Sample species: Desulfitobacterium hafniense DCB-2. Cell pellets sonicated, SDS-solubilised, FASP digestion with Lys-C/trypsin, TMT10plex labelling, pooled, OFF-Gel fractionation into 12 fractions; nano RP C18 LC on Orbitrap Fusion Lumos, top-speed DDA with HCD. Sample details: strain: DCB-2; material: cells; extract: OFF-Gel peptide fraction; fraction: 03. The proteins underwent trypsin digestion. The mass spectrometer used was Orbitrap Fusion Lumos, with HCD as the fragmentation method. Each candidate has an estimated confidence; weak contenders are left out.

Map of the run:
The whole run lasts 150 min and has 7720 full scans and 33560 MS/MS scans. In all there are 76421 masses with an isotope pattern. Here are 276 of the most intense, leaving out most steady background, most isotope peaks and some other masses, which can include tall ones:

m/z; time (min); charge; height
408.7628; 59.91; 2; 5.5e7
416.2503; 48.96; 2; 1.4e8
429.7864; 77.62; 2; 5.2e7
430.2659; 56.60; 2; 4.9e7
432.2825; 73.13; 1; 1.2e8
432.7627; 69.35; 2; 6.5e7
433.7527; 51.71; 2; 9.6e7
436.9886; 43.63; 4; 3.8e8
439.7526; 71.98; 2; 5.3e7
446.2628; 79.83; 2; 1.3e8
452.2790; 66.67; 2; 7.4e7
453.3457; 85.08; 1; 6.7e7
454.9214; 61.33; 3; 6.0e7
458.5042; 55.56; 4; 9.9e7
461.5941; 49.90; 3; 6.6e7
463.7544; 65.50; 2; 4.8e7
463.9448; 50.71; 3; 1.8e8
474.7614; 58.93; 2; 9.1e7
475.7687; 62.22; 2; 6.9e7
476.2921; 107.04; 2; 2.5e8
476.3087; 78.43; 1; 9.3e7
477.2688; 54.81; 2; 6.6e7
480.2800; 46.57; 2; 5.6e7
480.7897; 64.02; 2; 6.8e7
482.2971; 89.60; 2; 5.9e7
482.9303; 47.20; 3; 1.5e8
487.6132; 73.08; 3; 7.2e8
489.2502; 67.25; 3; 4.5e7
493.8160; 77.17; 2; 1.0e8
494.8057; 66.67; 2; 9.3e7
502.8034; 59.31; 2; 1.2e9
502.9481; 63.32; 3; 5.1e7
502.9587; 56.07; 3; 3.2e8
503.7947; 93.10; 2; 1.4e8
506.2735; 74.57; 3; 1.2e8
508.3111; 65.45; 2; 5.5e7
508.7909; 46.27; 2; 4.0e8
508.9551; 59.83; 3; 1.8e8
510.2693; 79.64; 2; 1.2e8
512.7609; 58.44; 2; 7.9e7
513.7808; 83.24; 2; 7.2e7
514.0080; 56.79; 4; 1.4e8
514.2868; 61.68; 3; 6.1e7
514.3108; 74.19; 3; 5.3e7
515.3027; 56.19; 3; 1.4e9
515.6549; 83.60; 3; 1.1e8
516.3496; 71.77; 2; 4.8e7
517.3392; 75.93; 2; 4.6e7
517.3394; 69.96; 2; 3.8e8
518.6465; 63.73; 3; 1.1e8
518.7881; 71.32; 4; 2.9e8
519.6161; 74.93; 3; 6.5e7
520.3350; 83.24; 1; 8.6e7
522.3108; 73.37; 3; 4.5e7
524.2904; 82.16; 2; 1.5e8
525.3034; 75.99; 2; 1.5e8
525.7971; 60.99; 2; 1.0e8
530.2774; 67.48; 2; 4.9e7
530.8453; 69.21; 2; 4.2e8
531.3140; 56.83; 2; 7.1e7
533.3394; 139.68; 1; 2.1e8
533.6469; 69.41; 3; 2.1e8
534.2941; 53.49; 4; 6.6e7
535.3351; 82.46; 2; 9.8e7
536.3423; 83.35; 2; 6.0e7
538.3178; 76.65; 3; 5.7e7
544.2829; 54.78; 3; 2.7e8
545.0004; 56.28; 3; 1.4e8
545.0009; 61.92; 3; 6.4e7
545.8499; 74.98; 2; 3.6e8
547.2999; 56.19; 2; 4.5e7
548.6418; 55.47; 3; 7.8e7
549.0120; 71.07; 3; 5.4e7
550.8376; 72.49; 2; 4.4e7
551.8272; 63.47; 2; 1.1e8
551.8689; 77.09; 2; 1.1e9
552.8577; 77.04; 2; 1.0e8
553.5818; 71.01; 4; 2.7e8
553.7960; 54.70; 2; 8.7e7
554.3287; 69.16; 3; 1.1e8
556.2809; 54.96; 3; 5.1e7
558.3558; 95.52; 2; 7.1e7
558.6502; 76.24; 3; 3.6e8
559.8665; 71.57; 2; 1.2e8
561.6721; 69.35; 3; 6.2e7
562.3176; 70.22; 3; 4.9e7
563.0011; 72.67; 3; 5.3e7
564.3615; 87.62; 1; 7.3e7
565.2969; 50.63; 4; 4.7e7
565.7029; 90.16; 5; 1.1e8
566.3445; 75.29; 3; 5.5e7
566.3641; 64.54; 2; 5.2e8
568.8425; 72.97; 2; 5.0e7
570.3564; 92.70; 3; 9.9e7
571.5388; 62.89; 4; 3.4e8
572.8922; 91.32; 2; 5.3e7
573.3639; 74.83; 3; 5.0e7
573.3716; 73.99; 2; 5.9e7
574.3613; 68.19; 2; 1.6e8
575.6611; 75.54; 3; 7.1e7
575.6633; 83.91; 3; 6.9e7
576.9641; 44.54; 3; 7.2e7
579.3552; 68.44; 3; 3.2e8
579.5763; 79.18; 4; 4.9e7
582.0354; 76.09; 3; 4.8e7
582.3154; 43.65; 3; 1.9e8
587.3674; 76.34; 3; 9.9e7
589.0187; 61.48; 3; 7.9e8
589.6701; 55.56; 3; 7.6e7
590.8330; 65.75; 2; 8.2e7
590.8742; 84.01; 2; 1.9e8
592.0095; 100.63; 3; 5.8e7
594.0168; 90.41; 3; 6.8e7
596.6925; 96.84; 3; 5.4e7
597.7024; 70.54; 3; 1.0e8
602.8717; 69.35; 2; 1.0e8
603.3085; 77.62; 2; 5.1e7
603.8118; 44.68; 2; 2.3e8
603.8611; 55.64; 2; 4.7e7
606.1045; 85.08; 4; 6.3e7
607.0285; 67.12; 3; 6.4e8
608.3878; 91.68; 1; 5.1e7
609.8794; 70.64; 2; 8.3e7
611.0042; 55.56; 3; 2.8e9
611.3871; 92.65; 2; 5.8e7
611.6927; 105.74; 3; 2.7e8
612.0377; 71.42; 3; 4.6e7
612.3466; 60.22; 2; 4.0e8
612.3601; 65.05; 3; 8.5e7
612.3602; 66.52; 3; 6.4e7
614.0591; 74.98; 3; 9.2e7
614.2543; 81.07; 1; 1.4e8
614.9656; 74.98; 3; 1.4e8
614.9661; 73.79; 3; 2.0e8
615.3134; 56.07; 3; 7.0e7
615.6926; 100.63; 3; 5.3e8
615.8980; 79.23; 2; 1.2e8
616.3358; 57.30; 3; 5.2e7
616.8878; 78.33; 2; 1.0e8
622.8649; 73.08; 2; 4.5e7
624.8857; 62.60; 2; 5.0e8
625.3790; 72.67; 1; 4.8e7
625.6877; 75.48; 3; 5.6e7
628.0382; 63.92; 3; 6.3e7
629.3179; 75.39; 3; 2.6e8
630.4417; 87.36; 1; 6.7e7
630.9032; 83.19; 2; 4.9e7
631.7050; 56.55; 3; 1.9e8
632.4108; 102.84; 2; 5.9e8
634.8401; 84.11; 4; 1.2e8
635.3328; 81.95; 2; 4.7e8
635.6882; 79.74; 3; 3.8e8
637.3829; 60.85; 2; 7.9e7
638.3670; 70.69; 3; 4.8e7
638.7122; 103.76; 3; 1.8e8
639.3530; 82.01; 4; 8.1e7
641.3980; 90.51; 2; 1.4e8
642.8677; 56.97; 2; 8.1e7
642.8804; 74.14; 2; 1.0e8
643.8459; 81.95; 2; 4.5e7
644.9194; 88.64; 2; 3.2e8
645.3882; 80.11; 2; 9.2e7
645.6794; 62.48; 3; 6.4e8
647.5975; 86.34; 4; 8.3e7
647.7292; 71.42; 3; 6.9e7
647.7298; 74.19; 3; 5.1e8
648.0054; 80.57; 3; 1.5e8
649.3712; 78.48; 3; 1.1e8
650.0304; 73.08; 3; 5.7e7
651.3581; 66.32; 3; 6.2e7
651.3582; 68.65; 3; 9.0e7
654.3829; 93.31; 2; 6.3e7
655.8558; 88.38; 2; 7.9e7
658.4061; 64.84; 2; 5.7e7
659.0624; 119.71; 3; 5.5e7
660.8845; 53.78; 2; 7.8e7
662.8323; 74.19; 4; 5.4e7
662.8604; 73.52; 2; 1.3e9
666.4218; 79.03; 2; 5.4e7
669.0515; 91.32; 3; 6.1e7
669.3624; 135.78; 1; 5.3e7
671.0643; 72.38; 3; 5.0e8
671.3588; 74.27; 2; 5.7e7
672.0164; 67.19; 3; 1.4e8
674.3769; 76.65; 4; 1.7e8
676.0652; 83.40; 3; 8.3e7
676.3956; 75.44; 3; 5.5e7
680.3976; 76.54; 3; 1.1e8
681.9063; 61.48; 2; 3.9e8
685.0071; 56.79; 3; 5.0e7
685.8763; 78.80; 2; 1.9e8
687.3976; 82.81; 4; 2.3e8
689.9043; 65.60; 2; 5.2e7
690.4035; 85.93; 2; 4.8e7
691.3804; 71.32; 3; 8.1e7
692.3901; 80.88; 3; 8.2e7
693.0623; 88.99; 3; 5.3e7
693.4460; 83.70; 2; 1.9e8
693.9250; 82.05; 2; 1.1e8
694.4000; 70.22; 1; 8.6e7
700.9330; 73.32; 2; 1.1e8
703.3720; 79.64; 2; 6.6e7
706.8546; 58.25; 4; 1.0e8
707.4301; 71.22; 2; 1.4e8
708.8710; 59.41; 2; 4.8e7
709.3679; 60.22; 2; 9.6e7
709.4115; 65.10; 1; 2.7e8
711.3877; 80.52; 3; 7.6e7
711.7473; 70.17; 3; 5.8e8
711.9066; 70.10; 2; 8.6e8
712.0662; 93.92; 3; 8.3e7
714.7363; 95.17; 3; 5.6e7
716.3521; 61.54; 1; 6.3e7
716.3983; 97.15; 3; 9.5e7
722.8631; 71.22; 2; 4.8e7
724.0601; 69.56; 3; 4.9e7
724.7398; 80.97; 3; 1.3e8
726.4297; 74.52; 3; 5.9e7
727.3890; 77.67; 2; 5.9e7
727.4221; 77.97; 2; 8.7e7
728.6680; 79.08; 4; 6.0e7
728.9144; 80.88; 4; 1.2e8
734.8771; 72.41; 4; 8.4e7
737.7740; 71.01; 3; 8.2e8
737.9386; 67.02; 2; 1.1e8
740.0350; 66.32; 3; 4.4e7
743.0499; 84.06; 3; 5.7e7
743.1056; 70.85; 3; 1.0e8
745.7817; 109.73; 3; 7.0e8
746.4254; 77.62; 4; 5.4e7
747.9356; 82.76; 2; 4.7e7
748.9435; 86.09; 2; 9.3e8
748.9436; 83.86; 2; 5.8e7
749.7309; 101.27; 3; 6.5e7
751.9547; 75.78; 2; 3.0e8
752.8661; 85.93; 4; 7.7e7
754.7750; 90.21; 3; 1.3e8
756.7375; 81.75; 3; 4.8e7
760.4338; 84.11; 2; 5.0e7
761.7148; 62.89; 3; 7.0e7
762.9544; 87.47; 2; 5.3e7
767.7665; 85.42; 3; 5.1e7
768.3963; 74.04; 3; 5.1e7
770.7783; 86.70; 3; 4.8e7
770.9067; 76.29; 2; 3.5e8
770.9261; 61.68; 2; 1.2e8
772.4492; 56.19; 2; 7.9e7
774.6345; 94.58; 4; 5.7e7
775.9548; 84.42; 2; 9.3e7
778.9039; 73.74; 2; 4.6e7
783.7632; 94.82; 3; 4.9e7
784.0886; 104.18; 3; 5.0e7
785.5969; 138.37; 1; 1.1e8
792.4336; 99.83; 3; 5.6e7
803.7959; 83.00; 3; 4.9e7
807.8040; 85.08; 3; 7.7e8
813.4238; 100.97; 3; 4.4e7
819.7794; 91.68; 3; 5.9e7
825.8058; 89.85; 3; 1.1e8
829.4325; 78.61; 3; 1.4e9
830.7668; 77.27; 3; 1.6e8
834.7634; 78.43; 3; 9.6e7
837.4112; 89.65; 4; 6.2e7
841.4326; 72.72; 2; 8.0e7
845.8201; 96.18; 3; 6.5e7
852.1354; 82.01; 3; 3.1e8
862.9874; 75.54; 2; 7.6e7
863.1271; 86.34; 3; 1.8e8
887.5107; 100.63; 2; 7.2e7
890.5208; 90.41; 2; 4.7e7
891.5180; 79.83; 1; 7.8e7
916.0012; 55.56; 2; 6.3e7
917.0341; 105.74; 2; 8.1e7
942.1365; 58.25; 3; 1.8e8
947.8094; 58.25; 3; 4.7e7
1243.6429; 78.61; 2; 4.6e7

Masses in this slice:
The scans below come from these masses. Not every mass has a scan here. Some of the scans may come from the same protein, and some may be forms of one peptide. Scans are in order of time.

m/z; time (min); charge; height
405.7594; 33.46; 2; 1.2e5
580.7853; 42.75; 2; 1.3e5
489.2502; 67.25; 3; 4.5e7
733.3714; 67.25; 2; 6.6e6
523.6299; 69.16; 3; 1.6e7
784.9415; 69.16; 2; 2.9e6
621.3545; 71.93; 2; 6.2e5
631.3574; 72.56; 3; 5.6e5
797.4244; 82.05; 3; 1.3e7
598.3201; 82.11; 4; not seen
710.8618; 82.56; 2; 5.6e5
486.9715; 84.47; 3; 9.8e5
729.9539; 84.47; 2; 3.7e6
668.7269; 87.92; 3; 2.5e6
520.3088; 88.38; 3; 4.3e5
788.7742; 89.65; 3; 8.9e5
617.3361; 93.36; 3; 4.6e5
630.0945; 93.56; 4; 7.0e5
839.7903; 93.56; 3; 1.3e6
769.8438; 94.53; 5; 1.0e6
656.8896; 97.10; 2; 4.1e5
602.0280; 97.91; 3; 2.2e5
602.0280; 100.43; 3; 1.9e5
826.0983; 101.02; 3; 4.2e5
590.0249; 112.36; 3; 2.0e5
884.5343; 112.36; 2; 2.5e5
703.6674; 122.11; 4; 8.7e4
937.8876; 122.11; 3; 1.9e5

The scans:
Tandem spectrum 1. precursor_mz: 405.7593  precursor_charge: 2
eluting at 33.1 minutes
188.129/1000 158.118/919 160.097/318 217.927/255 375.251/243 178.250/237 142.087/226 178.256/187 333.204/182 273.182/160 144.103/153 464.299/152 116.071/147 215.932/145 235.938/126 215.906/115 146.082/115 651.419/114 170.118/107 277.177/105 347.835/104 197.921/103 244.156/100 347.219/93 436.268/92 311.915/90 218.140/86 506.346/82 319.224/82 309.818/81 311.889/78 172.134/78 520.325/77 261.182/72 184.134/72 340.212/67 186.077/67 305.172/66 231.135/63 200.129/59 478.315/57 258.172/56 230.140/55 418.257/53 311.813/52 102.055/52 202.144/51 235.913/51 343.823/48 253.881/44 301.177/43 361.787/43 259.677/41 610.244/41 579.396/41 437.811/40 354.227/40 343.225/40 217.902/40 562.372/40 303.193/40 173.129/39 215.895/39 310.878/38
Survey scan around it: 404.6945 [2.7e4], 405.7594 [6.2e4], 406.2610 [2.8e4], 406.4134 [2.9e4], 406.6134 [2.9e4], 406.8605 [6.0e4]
Interpretation: not identified

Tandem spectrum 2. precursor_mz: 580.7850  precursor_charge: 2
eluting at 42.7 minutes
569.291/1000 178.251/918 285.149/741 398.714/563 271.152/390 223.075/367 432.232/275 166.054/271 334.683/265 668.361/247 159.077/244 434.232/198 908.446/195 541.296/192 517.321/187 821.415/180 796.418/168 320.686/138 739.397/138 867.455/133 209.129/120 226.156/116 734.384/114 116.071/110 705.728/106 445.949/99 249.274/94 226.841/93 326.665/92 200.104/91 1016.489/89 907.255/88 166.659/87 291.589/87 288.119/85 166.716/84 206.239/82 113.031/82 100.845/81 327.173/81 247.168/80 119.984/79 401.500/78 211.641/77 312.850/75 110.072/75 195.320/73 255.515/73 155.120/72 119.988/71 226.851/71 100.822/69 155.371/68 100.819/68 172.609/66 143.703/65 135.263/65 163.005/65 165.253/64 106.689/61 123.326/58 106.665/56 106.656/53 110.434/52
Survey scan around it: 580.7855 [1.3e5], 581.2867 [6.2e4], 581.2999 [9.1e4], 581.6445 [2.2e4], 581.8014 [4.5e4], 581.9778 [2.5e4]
Interpretation: [+229.1629]-DSHVAGAAGM[+15.9949]
Confidence: 0.99
Not ruled out: n/a
Source protein: 33 kDa chaperonin (hslO, B8FS68)
What each peak is:
110.07	H immonium
159.08	y2-CH4SO
166.05	y1
200.10	internal-AGA
223.08	y2
398.71	b6^2+
432.23	b2
434.23	b7^2+
541.30	a3
569.29	b3
668.36	b4
739.40	b5
796.42	b6
867.46	b7

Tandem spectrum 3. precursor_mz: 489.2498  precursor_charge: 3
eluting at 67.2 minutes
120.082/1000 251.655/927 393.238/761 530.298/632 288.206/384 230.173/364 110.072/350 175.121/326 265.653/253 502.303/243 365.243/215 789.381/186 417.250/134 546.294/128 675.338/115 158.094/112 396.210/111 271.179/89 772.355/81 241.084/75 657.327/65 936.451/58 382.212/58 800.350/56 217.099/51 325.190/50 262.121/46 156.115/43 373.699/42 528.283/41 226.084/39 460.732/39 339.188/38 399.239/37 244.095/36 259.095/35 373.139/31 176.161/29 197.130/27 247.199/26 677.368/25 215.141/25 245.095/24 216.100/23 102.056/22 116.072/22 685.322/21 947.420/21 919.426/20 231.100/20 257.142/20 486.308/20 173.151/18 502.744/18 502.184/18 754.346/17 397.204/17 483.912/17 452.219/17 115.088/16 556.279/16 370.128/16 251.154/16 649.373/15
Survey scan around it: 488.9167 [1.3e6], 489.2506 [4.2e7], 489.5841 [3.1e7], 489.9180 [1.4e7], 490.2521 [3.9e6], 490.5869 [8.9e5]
Interpretation: [+229.1629]-YHFNEEELR
Confidence: 0.99
Not ruled out: n/a
Source protein: 33 kDa chaperonin (hslO, B8FS68)
What each peak is:
102.06	E immonium
110.07	H immonium
120.08	F immonium
158.09	y1-NH3
175.12	y1
216.10	internal-NE-CO
226.08	internal-NE-H2O
230.17	whole tag
231.10	internal-EE-CO
241.08	internal-EE-H2O
244.10	internal-NE
259.10	internal-EE
262.12	internal-FN
265.65	b2^2+
271.18	y2-NH3
288.21	y2
339.19	b3^2+
365.24	a1
373.14	internal-NEE
393.24	b1
396.21	b4^2+
399.24	y3-H2O
417.25	y3
452.22	b5-NH3^2+
460.73	b5^2+
502.18	internal-NEEE
502.30	a2
528.28	y4-H2O
530.30	b2
546.29	y4
649.37	a3
657.33	y5-H2O
675.34	y5
677.37	b3
772.36	y6-NH3
789.38	y6
919.43	y7-NH3
936.45	y7

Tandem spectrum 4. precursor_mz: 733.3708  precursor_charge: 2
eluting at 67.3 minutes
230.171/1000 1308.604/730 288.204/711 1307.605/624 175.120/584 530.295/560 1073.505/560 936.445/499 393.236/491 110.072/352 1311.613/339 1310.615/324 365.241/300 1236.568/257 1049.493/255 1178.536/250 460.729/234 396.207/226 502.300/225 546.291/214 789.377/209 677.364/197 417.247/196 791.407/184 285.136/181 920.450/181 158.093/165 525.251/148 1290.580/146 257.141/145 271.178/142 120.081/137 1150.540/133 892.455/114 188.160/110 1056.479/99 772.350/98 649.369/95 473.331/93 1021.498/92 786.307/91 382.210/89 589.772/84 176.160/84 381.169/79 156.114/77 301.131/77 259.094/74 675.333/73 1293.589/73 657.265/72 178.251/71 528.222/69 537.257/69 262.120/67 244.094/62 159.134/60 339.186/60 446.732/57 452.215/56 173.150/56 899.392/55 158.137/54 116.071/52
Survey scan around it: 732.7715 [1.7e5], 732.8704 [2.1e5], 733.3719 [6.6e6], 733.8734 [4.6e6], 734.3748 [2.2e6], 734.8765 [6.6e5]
Same neutral mass as scan 3, in a different charge state and at about the same time. The peaks in common include that scan's b5^2+, y1, y2, y3, y4, y5, y6 and y7.
Interpretation: [+229.1629]-YHFNEEELR
Confidence: 0.99
Not ruled out: n/a
Source protein: 33 kDa chaperonin (hslO, B8FS68)
What each peak is:
110.07	H immonium
120.08	F immonium
158.09	y1-NH3
175.12	y1
230.17	whole tag
244.09	internal-NE
257.14	internal-HF-CO
259.09	internal-EE
262.12	internal-FN
271.18	y2-NH3
285.14	internal-HF
288.20	y2
365.24	a1
393.24	b1
396.21	b4^2+
417.25	y3
452.22	b5-NH3^2+
460.73	b5^2+
502.30	a2
525.25	b6^2+
528.22	internal-HFNE
530.30	b2
537.26	y8^2+
546.29	y4
589.77	b7^2+
649.37	a3
675.33	y5
677.36	b3
772.35	y6-NH3
789.38	y6
791.41	b4
892.46	a5
920.45	b5
936.45	y7
1021.50	a6
1049.49	b6
1056.48	y8-NH3
1073.51	y8
1150.54	a7
1178.54	b7

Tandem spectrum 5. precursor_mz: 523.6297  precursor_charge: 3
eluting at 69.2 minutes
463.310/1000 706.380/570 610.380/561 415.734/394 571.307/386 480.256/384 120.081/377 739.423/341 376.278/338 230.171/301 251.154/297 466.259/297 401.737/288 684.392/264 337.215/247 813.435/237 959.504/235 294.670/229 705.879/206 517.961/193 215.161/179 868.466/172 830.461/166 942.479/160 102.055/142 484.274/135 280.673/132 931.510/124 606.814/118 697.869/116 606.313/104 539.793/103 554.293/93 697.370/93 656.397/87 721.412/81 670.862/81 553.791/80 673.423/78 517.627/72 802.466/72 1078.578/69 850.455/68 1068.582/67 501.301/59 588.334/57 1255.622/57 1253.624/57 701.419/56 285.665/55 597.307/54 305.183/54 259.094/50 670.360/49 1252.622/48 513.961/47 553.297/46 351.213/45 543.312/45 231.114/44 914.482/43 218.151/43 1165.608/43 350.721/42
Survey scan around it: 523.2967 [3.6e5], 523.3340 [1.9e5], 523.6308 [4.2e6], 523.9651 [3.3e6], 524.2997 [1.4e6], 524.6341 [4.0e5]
Interpretation: [+229.1629]-RDSIEEFSK[+229.1629]
Confidence: 0.99
Not ruled out: n/a
Source protein: GatB/YqeY domain-containing protein (Dhaf_4291, B8FUM6)
What each peak is:
102.06	E immonium
120.08	F immonium
230.17	whole tag
251.15	b2^2+
259.09	internal-EE
285.67	b3-H2O^2+
294.67	b3^2+
351.21	b4^2+
376.28	y1
415.73	b5^2+
463.31	y2
480.26	b6^2+
484.27	b2-NH3
501.30	b2
517.63	parent-H2O^3+
553.79	b7^2+
554.29	b7^2+ 13C
571.31	b3-NH3
588.33	b3
597.31	b8^2+
610.38	y3
673.42	a4
684.39	b4-NH3
701.42	b4
721.41	y4-H2O
739.42	y4
802.47	a5
813.44	b5-NH3
830.46	b5
850.46	y5-H2O
868.47	y5
931.51	a6
942.48	b6-NH3
959.50	b6
1068.58	y7
1165.61	y8-H2O

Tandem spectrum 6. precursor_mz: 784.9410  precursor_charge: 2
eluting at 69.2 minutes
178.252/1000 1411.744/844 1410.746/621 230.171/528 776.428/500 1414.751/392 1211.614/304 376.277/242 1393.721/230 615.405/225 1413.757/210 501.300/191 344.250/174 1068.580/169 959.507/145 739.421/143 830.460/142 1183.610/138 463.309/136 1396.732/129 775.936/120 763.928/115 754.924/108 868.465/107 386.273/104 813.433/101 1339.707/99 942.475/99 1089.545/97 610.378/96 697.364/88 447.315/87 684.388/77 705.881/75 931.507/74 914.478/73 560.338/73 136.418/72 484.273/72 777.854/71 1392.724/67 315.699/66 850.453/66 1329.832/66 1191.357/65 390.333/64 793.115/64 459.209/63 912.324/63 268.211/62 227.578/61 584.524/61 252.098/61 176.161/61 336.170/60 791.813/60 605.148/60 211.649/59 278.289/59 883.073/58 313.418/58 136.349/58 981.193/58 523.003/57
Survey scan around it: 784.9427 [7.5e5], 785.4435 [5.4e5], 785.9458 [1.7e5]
The same neutral mass as scan 5, at another charge and at about the same time. Recurring here: scan 5's b5, b6, y1, y2, y3, y4, y5 and y7.
Interpretation: [+229.1629]-RDSIEEFSK[+229.1629]
Confidence: 0.99
Not ruled out: n/a
Source protein: GatB/YqeY domain-containing protein (Dhaf_4291, B8FUM6)
What each peak is:
230.17	whole tag
376.28	y1
386.27	b1
459.21	internal-SIEE
463.31	y2
484.27	b2-NH3
501.30	b2
560.34	a3
610.38	y3
684.39	b4-NH3
739.42	y4
775.94	parent-H2O^2+
776.43	parent-NH3^2+
813.43	b5-NH3
830.46	b5
850.45	y5-H2O
868.47	y5
931.51	a6
942.48	b6-NH3
959.51	b6
1068.58	y7
1089.55	b7-NH3
1183.61	y8

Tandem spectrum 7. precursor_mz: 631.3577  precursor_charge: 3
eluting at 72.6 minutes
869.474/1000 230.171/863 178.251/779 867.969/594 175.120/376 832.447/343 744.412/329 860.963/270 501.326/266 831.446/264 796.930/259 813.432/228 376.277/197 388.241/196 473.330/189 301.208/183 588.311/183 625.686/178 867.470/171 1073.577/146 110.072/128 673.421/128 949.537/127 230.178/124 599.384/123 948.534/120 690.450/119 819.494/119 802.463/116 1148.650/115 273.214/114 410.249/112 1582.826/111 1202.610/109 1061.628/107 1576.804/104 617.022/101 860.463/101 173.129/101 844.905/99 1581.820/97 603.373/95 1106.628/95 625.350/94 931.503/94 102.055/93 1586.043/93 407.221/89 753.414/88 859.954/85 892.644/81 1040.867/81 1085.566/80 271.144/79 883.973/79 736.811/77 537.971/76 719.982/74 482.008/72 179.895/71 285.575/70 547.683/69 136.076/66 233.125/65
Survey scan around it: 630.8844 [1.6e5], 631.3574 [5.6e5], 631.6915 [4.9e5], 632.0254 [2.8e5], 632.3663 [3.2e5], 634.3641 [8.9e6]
Interpretation: [+229.1629]-ASLENSLEETK[+229.1629]GR
Confidence: 0.99
Not ruled out: n/a
Source protein: Keratin, type I cytoskeletal 14 (KRT14, P02533, Homo sapiens) (or a close relative), a common contaminant
What each peak is:
102.06	E immonium
175.12	y1
230.17	whole tag
273.21	a1
301.21	b1
388.24	b2
410.25	y5^2+
473.33	a3
501.33	b3
625.35	parent-H2O^3+
625.69	parent-NH3^3+
673.42	y4-NH3
690.45	y4
744.41	b5
802.46	y5-NH3
813.43	b6-H2O
819.49	y5
831.45	b6
931.50	y6-NH3
948.53	y6
949.54	y6 13C
1061.63	y7
1073.58	b8
1148.65	y8
1202.61	b9

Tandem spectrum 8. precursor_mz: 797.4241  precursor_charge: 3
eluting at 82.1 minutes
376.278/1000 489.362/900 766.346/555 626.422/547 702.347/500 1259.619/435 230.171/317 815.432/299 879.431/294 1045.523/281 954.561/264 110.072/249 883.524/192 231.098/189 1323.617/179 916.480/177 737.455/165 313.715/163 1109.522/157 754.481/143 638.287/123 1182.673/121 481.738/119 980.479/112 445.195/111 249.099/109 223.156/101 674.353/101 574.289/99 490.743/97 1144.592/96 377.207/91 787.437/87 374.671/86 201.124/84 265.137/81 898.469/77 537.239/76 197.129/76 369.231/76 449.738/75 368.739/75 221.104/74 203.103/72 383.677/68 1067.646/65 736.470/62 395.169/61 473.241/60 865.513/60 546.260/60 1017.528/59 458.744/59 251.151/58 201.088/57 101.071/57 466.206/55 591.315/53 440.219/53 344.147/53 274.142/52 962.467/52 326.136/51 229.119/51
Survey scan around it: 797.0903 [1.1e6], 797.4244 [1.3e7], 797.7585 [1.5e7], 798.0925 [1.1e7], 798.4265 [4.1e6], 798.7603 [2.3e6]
Interpretation: [+229.1629]-M[+15.9949]C[+57.0215]TQITEVDIAEQHIK[+229.1629]
Confidence: 0.99
Not ruled out: n/a
Source protein: 4-hydroxy-2-oxovalerate aldolase (Dhaf_1245, B8G187)
What each peak is:
101.07	Q immonium
110.07	H immonium
201.09	internal-AE
201.12	internal-EV-CO
203.10	internal-TE-CO
223.16	internal-HI-CO
229.12	internal-EV
230.17	whole tag
231.10	internal-TE
251.15	internal-HI
313.72	y3^2+
326.14	internal-EVD-H2O
344.15	internal-EVD
369.23	y4-NH3^2+
376.28	y1
377.21	b1
395.17	internal-EQH
445.20	internal-TEVD
466.21	internal-AEQH
473.24	b2-CH4SO
489.36	y2
537.24	b2
574.29	b3-CH4SO
626.42	y3
638.29	b3
702.35	b4-CH4SO
736.47	y4-H2O
737.46	y4-NH3
754.48	y4
766.35	b4
815.43	b5-CH4SO
865.51	y5-H2O
879.43	b5
883.52	y5
916.48	b6-CH4SO
954.56	y6
962.47	b6-H2O
980.48	b6
1045.52	b7-CH4SO
1067.65	y7
1109.52	b7
1144.59	b8-CH4SO
1182.67	y8
1259.62	b9-CH4SO
1323.62	b9

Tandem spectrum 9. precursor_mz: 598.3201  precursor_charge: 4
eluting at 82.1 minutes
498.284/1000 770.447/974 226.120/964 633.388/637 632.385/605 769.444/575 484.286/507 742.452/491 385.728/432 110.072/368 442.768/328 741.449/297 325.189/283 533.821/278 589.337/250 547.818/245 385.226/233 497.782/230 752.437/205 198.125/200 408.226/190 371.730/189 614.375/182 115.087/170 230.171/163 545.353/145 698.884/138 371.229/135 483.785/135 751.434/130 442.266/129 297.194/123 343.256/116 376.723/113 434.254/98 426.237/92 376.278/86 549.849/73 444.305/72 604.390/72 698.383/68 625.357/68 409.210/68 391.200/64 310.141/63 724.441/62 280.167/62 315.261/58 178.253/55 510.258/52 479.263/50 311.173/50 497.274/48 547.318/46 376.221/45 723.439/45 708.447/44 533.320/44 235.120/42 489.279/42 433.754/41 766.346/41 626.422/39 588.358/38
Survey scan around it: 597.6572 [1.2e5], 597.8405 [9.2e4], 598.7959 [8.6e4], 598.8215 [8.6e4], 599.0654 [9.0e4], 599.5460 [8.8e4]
The same neutral mass as scan 8, in a different charge state and at about the same time. The peaks in common include that scan's b4, y1 and y3.
Interpretation: [+229.1629]-M[+15.9949]C[+57.0215]TQITEVDIAEQHIK[+229.1629]
Confidence: 0.90
Not ruled out: n/a
Source protein: 4-hydroxy-2-oxovalerate aldolase (Dhaf_1245, B8G187)
What each peak is:
110.07	H immonium
230.17	whole tag
376.28	y1
433.75	y5-NH3^2+
442.27	y5^2+
626.42	y3
766.35	b4

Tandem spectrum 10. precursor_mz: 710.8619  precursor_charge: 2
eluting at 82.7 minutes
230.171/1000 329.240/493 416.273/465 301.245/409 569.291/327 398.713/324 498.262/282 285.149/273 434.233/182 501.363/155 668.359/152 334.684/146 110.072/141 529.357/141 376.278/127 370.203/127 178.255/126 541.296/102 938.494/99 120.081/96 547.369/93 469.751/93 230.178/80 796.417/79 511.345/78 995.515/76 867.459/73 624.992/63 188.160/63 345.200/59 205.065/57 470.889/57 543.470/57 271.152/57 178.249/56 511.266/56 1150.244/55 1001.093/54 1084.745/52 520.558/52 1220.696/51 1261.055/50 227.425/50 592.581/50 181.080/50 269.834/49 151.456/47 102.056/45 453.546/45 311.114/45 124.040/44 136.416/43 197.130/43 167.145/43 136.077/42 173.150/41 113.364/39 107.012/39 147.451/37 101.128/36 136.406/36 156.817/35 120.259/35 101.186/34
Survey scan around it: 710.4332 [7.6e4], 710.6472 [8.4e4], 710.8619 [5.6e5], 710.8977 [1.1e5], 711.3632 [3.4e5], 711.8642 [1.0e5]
Relative to scan 2, this peptide measures about 260.15 Da heavier. The peaks in common include scan 2's b3, b4, b6, b6^2+, b7 and b7^2+.
Interpretation: [+229.1629]-DSHVAGAAGM[+15.9949]LF
Confidence: 0.99
Not ruled out: n/a
Source protein: 33 kDa chaperonin (hslO, B8FS68)
What each peak is:
110.07	H immonium
120.08	F immonium
230.17	whole tag
345.20	b1
398.71	b6^2+
434.23	b7^2+
469.75	b8^2+
498.26	b9^2+
541.30	a3
569.29	b3
668.36	b4
796.42	b6
867.46	b7
938.49	b8
995.52	b9

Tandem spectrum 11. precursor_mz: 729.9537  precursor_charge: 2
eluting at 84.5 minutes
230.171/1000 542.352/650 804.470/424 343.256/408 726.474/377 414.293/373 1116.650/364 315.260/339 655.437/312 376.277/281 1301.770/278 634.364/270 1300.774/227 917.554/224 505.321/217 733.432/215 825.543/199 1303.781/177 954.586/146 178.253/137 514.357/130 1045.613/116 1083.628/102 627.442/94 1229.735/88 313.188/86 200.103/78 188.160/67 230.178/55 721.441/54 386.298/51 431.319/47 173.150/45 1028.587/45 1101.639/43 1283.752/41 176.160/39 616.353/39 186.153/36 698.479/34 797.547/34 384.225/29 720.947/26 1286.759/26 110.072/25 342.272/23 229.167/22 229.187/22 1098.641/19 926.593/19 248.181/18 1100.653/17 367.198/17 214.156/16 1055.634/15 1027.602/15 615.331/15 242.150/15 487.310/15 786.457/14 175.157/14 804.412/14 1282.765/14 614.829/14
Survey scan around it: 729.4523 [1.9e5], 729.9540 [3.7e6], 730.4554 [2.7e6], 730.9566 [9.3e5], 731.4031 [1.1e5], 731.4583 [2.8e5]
Interpretation: [+229.1629]-IAQIAVEEK[+229.1629]
Confidence: 0.99
Not ruled out: n/a
Source protein: Xylose isomerase domain protein TIM barrel (Dhaf_3723, B8FRH9)
What each peak is:
200.10	internal-AQ
214.16	internal-QI-CO
230.17	whole tag
242.15	internal-QI
313.19	internal-AQI
315.26	a1
343.26	b1
376.28	y1
384.23	internal-AQIA
386.30	a2
414.29	b2
487.31	y2-H2O
505.32	y2
514.36	a3
542.35	b3
616.35	y3-H2O
627.44	a4
634.36	y3
655.44	b4
698.48	a5
720.95	parent-H2O^2+
721.44	parent-NH3^2+
726.47	b5
733.43	y4
786.46	y5-H2O
797.55	a6
804.47	y5
825.54	b6
917.55	y6
926.59	a7
954.59	b7
1027.60	y7-H2O
1028.59	y7-NH3
1045.61	y7
1055.63	a8
1083.63	b8
1098.64	y8-H2O
1116.65	y8

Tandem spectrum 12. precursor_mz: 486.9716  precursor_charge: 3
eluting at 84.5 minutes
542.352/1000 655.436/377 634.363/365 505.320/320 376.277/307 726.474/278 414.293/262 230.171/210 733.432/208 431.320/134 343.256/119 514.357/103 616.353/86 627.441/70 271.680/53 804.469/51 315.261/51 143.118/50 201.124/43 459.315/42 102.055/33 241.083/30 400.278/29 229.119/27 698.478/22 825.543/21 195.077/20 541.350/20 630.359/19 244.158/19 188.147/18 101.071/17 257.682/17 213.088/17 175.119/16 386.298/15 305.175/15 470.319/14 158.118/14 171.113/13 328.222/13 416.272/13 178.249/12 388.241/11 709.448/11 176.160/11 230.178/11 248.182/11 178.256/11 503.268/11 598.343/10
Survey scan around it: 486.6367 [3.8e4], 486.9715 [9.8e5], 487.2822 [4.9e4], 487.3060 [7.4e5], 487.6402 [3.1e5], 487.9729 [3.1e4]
Same neutral mass as scan 11, in a different charge state and at about the same time. The peaks in common include that scan's b4, b5, b6, y1, y2, y3, y4 and y5.
Interpretation: [+229.1629]-IAQIAVEEK[+229.1629]
Confidence: 0.99
Not ruled out: n/a
Source protein: Xylose isomerase domain protein TIM barrel (Dhaf_3723, B8FRH9)
What each peak is:
101.07	Q immonium
102.06	E immonium
143.12	internal-AV-CO
171.11	internal-AV
201.12	internal-VE-CO
229.12	internal-VE
230.17	whole tag
244.16	y2-H2O^2+
315.26	a1
343.26	b1
376.28	y1
386.30	a2
414.29	b2
505.32	y2
514.36	a3
542.35	b3
616.35	y3-H2O
627.44	a4
634.36	y3
655.44	b4
698.48	a5
709.45	b5-NH3
726.47	b5
733.43	y4
804.47	y5
825.54	b6

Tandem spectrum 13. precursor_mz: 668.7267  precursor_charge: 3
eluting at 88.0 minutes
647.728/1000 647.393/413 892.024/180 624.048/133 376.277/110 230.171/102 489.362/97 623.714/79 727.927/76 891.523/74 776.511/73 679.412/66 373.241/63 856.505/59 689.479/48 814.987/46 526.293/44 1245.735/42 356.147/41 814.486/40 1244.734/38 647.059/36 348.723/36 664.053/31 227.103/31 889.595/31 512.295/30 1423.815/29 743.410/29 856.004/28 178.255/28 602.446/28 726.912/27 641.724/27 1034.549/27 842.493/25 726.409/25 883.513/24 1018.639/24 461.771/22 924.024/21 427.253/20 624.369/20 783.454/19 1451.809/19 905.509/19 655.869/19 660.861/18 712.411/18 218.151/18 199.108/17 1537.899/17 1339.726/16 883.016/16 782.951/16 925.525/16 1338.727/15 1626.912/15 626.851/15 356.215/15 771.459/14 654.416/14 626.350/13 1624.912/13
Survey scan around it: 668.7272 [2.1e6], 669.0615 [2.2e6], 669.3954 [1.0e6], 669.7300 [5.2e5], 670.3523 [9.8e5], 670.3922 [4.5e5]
Interpretation: [+229.1629]-M[+15.9949]NLRPEEISSIIK[+229.1629]
Confidence: 0.90
Not ruled out: n/a
Source protein: ATP synthase subunit alpha (atpA, B8FZ36)
What each peak is:
230.17	whole tag
376.28	y1
427.25	b2-CH4SO
489.36	y2
602.45	y3
647.39	parent-CH4SO^3+
689.48	y4
743.41	b4-NH3
776.51	y5
814.49	y12^2+
814.99	y12^2+ 13C
889.60	y6
1018.64	y7
1244.73	y9
1245.74	y9 13C
1338.73	b10-CH4SO
1339.73	b10-CH4SO 13C
1451.81	b11-CH4SO

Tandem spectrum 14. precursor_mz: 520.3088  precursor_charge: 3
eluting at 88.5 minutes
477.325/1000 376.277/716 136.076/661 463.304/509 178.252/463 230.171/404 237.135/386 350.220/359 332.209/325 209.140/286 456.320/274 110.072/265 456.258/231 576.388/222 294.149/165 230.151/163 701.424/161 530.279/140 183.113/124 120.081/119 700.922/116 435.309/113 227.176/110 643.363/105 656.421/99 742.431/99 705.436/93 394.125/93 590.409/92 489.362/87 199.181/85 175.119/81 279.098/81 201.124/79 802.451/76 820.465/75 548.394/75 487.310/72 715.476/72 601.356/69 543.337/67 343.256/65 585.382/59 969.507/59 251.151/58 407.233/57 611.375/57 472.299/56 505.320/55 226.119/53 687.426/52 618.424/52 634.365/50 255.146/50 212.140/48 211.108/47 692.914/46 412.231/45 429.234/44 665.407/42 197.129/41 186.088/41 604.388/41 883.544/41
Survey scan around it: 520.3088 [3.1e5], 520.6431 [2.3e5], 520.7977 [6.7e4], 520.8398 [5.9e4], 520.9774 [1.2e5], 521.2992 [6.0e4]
Interpretation: HVLIIYDDLTK[+229.1629]
Confidence: 0.99
Not ruled out: n/a
Source protein: ATP synthase subunit alpha (atpA, B8FZ36)
What each peak is:
110.07	H immonium
136.08	Y immonium
199.18	internal-LI-CO
209.14	a2
227.18	internal-LI
230.17	whole tag
237.14	b2
279.10	internal-YD
332.21	b3-H2O
350.22	b3
376.28	y1
394.13	internal-YDD
435.31	a4
463.30	b4
477.33	y2
548.39	a5
576.39	b5
590.41	y3
687.43	y4-H2O
705.44	y4
802.45	y5-H2O
820.47	y5
969.51	b8

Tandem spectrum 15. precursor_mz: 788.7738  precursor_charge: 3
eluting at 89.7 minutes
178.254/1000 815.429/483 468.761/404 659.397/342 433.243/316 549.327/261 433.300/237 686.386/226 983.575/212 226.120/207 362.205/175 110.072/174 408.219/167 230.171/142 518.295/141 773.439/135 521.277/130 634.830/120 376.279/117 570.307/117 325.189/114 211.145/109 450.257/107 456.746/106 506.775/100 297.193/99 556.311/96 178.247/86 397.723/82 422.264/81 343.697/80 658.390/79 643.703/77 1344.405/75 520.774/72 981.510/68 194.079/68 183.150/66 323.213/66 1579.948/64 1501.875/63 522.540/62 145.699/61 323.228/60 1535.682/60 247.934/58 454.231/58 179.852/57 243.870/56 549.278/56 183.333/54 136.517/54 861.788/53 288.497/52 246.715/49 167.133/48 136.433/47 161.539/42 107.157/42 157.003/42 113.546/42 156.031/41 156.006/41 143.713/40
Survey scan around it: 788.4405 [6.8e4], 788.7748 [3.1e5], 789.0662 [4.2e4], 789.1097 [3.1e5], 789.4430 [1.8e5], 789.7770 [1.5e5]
Interpretation: [+229.1629]-GYVHEPQVELPLNPQ[+0.9840]GK[+229.1629]
Confidence: 0.98
Not ruled out: n/a
Source protein: 33 kDa chaperonin (hslO, B8FS68)
What each peak is:
110.07	H immonium
230.17	whole tag
325.19	internal-PQV
343.70	b4^2+
376.28	y1
408.22	b5^2+
422.26	a2
433.30	y2
450.26	b2
454.23	internal-EPQV
456.75	b6^2+
520.77	b7^2+
549.33	b3
570.31	b8^2+
634.83	b9^2+
658.39	a4
659.40	y4
686.39	b4
773.44	y5
815.43	b5
983.58	y7

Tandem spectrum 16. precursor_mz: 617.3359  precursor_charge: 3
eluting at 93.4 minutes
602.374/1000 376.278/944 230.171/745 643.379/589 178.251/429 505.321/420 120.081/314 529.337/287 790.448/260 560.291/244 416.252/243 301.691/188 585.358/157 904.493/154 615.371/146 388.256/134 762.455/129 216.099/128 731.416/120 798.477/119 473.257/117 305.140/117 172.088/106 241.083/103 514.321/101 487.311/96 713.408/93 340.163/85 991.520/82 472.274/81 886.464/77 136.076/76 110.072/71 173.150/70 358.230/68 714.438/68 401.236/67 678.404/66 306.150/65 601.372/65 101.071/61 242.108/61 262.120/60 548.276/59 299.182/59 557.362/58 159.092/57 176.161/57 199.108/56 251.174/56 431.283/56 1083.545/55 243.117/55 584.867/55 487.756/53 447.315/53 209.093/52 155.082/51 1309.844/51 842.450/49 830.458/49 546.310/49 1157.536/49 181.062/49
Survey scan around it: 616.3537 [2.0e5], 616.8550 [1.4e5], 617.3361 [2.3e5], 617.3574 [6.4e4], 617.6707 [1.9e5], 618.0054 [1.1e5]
Interpretation: [+229.1629]-WINFNSQEPEK[+229.1629]
Confidence: 0.99
Not ruled out: n/a
Source protein: Xylose isomerase domain protein TIM barrel (Dhaf_3723, B8FRH9)
What each peak is:
101.07	Q immonium
120.08	F immonium
159.09	W immonium
216.10	internal-SQ
230.17	whole tag
262.12	internal-NF
301.69	y3^2+
376.28	y1
388.26	a1
416.25	b1
487.31	y2-H2O
505.32	y2
529.34	b2
602.37	y3
643.38	b3
713.41	y4-H2O
731.42	y4
762.46	a4
790.45	b4
842.45	y5-NH3
904.49	b5
991.52	b6

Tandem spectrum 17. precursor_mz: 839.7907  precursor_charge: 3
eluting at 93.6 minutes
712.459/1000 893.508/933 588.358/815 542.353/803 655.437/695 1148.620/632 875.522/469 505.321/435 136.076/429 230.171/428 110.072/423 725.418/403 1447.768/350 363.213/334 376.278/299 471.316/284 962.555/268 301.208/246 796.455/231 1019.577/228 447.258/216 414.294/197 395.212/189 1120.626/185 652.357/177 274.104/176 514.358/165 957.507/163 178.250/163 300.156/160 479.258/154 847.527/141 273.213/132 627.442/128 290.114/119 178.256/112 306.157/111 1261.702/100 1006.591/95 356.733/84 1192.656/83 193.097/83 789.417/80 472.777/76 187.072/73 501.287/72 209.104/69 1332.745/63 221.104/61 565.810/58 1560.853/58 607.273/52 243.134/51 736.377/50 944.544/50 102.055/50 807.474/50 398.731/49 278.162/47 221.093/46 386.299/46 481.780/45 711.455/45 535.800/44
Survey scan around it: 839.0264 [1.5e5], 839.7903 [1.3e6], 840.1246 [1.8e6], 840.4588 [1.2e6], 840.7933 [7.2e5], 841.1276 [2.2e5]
Interpretation: [+229.1629]-ALGAIGYSGELADLPAHM[+15.9949]EK[+229.1629]
Confidence: 0.99
Not ruled out: n/a
Source protein: Methylthioribose-1-phosphate isomerase (mtnA, B8FRM1)
What each peak is:
102.06	E immonium
110.07	H immonium
136.08	Y immonium
187.07	internal-GE
193.10	internal-GY-CO
209.10	internal-AH
221.09	internal-GY
230.17	whole tag
243.13	internal-EL
273.21	a1
274.10	internal-SGE
300.16	internal-GEL
301.21	b1
306.16	internal-PAH
363.21	y4-CH4SO^2+
376.28	y1
386.30	a2
395.21	y4^2+
414.29	b2
447.26	y6-CH4SO^2+
471.32	b3
479.26	y6^2+
505.32	y2
514.36	a4
535.80	y7^2+
542.35	b4
588.36	y3-CH4SO
627.44	a5
652.36	y3
655.44	b5
712.46	b6
725.42	y4-CH4SO
789.42	y4
796.46	y5-CH4SO
847.53	a7
875.52	b7
893.51	y6-CH4SO
944.54	b8-H2O
957.51	y6
962.56	b8
1006.59	y7-CH4SO
1019.58	b9
1120.63	a10
1148.62	b10
1192.66	y9-CH4SO
1261.70	b11
1332.75	b12
1447.77	b13
1560.85	b14

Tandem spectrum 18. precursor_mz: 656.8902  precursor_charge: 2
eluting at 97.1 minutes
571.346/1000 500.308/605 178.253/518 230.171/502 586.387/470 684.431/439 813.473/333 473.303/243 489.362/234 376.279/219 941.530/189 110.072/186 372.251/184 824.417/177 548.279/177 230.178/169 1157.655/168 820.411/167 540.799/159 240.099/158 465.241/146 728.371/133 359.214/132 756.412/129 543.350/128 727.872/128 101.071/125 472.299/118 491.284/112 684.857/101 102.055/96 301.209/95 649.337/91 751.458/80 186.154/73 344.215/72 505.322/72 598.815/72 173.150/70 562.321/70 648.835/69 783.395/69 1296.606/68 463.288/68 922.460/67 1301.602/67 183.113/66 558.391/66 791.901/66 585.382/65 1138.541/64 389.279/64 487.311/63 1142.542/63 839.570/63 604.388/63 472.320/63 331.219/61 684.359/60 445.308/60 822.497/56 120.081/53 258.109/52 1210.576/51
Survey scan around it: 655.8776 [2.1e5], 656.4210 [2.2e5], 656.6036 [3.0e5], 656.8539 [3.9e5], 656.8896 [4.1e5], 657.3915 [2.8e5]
Interpretation: [+229.1629]-NFAFDLK[+229.1629]
Confidence: 0.99
Not ruled out: n/a
Source protein: Arylsulfotransferase (Dhaf_3734, B8FRJ0)
What each peak is:
120.08	F immonium
230.17	whole tag
344.22	b1
376.28	y1
463.29	a2
489.36	y2
491.28	b2
562.32	b3
604.39	y3
751.46	y4
822.50	y5
824.42	b5

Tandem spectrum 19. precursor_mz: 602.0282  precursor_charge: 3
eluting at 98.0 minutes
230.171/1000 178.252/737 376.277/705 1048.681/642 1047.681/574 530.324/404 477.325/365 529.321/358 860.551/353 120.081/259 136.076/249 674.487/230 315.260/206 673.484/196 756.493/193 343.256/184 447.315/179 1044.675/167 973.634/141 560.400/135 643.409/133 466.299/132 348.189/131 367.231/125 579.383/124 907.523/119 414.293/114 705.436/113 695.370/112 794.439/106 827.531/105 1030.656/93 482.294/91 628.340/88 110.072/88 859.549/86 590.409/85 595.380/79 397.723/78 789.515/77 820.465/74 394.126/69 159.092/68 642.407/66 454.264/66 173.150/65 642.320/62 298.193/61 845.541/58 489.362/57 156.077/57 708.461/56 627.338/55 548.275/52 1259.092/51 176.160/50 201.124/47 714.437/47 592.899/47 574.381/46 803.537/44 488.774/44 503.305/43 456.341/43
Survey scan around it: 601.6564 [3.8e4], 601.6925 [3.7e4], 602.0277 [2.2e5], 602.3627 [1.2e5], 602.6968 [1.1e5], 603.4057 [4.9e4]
Interpretation: not identified

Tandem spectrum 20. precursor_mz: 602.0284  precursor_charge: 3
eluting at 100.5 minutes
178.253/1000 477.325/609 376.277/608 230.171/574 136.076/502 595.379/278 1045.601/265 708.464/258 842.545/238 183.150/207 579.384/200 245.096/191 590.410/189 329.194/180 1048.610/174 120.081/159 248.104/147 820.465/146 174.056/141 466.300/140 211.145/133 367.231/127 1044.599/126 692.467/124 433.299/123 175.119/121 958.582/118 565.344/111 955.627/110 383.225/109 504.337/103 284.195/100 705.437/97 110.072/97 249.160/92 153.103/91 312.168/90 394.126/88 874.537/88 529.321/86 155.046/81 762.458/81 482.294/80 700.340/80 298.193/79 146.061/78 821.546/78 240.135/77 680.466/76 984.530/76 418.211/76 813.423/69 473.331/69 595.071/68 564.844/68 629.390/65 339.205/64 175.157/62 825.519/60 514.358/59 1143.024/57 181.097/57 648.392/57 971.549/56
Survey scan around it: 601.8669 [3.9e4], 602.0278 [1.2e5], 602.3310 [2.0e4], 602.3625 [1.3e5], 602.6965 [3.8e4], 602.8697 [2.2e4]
Compared with scan 14, the neutral mass is about 245.16 Da heavier. Shared peaks include that scan's y1, y2, y3, y4 and y5. Moved by the same mass: scan 14's b2 to 482.29, b3 to 595.38, b4 to 708.46, b5 to 821.55.
Interpretation: [+229.1629]-H[+15.9949]VLIIYDDLTK[+229.1629]
Confidence: 0.65
Not ruled out: n/a
Source protein: ATP synthase subunit alpha (atpA, B8FZ36), if the peptide is right
What each peak is:
110.07	H immonium
136.08	Y immonium
230.17	whole tag
298.19	b3^2+
376.28	y1
383.23	b1
394.13	internal-YDD
477.33	y2
482.29	b2
590.41	y3
595.38	b3
680.47	a4
705.44	y4
708.46	b4
820.47	y5
821.55	b5

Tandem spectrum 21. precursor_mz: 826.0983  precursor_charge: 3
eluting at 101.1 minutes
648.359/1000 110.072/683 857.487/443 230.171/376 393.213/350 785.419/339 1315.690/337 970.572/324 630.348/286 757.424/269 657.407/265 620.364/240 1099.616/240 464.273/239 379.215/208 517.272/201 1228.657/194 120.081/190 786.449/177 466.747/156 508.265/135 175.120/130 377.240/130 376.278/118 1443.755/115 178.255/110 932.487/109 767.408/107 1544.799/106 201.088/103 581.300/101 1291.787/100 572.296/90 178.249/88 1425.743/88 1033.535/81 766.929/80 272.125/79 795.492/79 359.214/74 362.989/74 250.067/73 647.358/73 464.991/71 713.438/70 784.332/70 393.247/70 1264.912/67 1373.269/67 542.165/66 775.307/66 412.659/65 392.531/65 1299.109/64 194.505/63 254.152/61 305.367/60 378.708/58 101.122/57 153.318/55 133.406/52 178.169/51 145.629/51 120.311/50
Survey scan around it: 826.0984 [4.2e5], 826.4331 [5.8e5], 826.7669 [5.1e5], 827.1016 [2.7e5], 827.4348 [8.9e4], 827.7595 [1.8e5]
Interpretation: [+229.1629]-FSPSHFTQSEEIAEAIQAVR
Confidence: 0.99
Not ruled out: n/a
Source protein: cysteine desulfurase (Dhaf_1219, B8G161)
What each peak is:
110.07	H immonium
120.08	F immonium
175.12	y1
201.09	internal-AE
230.17	whole tag
272.13	internal-SPS
377.24	b1
393.21	b5^2+
464.27	b2
466.75	b6^2+
508.27	b7-H2O^2+
517.27	b7^2+
572.30	b8-H2O^2+
581.30	b8^2+
620.36	a4
630.35	b4-H2O
648.36	b4
657.41	y6
757.42	a5
767.41	b5-H2O
785.42	b5
786.45	y7
857.49	y8
932.49	b6
970.57	y9
1033.54	b7
1099.62	y10
1228.66	y11
1315.69	y12
1425.74	y13-H2O
1443.76	y13
1544.80	y14

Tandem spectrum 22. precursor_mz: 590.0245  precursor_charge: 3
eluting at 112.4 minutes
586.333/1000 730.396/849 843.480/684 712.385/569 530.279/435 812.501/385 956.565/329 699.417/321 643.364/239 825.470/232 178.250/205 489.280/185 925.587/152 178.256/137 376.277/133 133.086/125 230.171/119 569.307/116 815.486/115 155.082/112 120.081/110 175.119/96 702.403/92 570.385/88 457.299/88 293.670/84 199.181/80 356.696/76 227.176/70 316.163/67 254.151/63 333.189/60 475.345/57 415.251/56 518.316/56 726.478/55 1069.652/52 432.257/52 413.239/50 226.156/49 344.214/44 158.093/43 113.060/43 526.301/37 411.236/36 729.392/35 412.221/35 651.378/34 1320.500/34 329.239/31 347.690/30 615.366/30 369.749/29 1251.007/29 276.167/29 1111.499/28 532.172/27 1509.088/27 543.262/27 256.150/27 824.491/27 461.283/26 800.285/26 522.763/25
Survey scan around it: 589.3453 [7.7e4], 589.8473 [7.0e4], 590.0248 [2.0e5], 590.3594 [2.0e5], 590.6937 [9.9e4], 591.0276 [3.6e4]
Interpretation: [+229.1629]-NADLSIIILPGVGTR
Confidence: 0.99
Not ruled out: n/a
Source protein: 4-hydroxy-2-oxovalerate aldolase (Dhaf_1245, B8G187)
What each peak is:
155.08	internal-PG
158.09	y1-NH3
175.12	y1
199.18	internal-II-CO
227.18	internal-II
230.17	whole tag
254.15	internal-PGV
276.17	y2
293.67	y6^2+
316.16	y3-NH3
333.19	y3
344.21	b1
412.22	internal-PGVGT
415.25	b2
432.26	y4
489.28	y5
530.28	b3
569.31	y6-NH3
586.33	y6
615.37	a4
643.36	b4
699.42	y7
702.40	a5
712.39	b5-H2O
730.40	b5
812.50	y8
815.49	a6
825.47	b6-H2O
843.48	b6
925.59	y9
956.57	b7
1069.65	b8

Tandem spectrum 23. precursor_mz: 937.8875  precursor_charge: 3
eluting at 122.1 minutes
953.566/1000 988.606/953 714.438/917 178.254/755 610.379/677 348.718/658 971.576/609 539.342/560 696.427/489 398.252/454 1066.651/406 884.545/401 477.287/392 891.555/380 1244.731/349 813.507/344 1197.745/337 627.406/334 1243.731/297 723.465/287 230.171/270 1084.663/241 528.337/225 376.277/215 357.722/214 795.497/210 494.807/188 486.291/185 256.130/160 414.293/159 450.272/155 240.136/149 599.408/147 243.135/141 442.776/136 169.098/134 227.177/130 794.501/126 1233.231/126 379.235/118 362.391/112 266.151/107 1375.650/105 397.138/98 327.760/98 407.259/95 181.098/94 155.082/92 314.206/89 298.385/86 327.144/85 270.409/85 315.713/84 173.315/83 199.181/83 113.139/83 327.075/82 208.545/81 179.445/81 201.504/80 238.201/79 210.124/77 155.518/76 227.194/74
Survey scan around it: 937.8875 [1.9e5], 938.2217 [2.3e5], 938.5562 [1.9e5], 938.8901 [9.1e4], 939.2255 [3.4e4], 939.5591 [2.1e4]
Interpretation: [+229.1629]-ALNVSVASLLIEEPGTPPAIAYK[+229.1629]
Confidence: 0.99
Not ruled out: n/a
Source protein: Transcriptional regulator, XRE family (Dhaf_4441, B8FVP4)
What each peak is:
155.08	internal-PG
169.10	internal-PA
199.18	internal-LL-CO
227.18	internal-LL
230.17	whole tag
243.14	internal-IE
256.13	internal-PGT
266.15	internal-PPA
314.21	internal-SLL
376.28	y1
379.24	internal-PPAI
414.29	b2
450.27	internal-PPAIA
486.29	y7-NH3^2+
494.81	y7^2+
528.34	b3
539.34	y2
599.41	a4
610.38	y3
627.41	b4
696.43	b5-H2O
714.44	b5
723.47	y4
794.50	y5
795.50	b6-H2O
813.51	b6
884.55	b7
891.56	y6
953.57	b8-H2O
971.58	b8
988.61	y7
1066.65	b9-H2O
1084.66	b9
1197.75	b10
1243.73	y10
1244.73	y10 13C

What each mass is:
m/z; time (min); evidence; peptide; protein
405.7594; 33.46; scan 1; not assigned; -
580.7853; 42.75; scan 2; [+229.1629]-DSHVAGAAGM[+15.9949]; hslO
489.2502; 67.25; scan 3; [+229.1629]-YHFNEEELR; hslO
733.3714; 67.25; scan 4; [+229.1629]-YHFNEEELR; hslO
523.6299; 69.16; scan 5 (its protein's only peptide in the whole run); [+229.1629]-RDSIEEFSK[+229.1629]; GatB/YqeY domain-containing protein (B8FUM6) (rests on one peptide)
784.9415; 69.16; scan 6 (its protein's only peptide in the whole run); [+229.1629]-RDSIEEFSK[+229.1629]; GatB/YqeY domain-containing protein (B8FUM6) (rests on one peptide)
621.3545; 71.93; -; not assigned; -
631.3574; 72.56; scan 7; [+229.1629]-ASLENSLEETK[+229.1629]GR; KRT14 of Homo sapiens (or a close relative), a contaminant
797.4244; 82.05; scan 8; [+229.1629]-M[+15.9949]C[+57.0215]TQITEVDIAEQHIK[+229.1629]; Dhaf_1245
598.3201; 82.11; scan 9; [+229.1629]-M[+15.9949]C[+57.0215]TQITEVDIAEQHIK[+229.1629]; Dhaf_1245
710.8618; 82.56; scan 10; [+229.1629]-DSHVAGAAGM[+15.9949]LF; hslO
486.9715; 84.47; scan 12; [+229.1629]-IAQIAVEEK[+229.1629]; Xylose isomerase domain protein TIM barrel (B8FRH9)
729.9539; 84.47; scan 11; [+229.1629]-IAQIAVEEK[+229.1629]; Xylose isomerase domain protein TIM barrel (B8FRH9)
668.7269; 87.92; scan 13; [+229.1629]-M[+15.9949]NLRPEEISSIIK[+229.1629]; atpA
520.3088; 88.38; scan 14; HVLIIYDDLTK[+229.1629]; atpA
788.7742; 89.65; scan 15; [+229.1629]-GYVHEPQVELPLNPQ[+0.9840]GK[+229.1629]; hslO
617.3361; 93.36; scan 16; [+229.1629]-WINFNSQEPEK[+229.1629]; Xylose isomerase domain protein TIM barrel (B8FRH9)
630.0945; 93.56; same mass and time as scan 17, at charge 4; [+229.1629]-ALGAIGYSGELADLPAHM[+15.9949]EK[+229.1629]; mtnA
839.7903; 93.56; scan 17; [+229.1629]-ALGAIGYSGELADLPAHM[+15.9949]EK[+229.1629]; mtnA
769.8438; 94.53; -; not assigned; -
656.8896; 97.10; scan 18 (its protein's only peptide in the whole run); [+229.1629]-NFAFDLK[+229.1629]; Arylsulfotransferase (B8FRJ0) (rests on one peptide)
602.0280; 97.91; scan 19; not assigned; -
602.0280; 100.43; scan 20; [+229.1629]-H[+15.9949]VLIIYDDLTK[+229.1629] (uncertain); atpA, if the peptide is right
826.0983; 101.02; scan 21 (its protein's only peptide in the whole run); [+229.1629]-FSPSHFTQSEEIAEAIQAVR; cysteine desulfurase (B8G161) (rests on one peptide)
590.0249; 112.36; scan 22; [+229.1629]-NADLSIIILPGVGTR; Dhaf_1245
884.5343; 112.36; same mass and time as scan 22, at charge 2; [+229.1629]-NADLSIIILPGVGTR; Dhaf_1245
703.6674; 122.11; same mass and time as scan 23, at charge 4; [+229.1629]-ALNVSVASLLIEEPGTPPAIAYK[+229.1629]; Transcriptional regulator, XRE family (B8FVP4)
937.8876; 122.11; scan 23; [+229.1629]-ALNVSVASLLIEEPGTPPAIAYK[+229.1629]; Transcriptional regulator, XRE family (B8FVP4)

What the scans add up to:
- Scans 2, 3, 4, 10 and 15: 4 peptides of 33 kDa chaperonin (hslO, B8FS68). These scans cover residues 92-108, 170-181 and 279-287 of its 294 residues.
- Scans 8, 9 and 22: 2 peptides of 4-hydroxy-2-oxovalerate aldolase (Dhaf_1245, B8G187). These scans cover residues 77-91 and 107-122 of its 333 residues.
- Scans 11, 12 and 16: 2 peptides of Xylose isomerase domain protein TIM barrel (Dhaf_3723, B8FRH9). These scans cover residues 52-60 and 70-80 of its 276 residues.
- Scans 13 and 14: 2 peptides of ATP synthase subunit alpha (atpA, B8FZ36). These scans cover residues 1-13 and 255-265 of its 502 residues. Scan 20 may belong here too.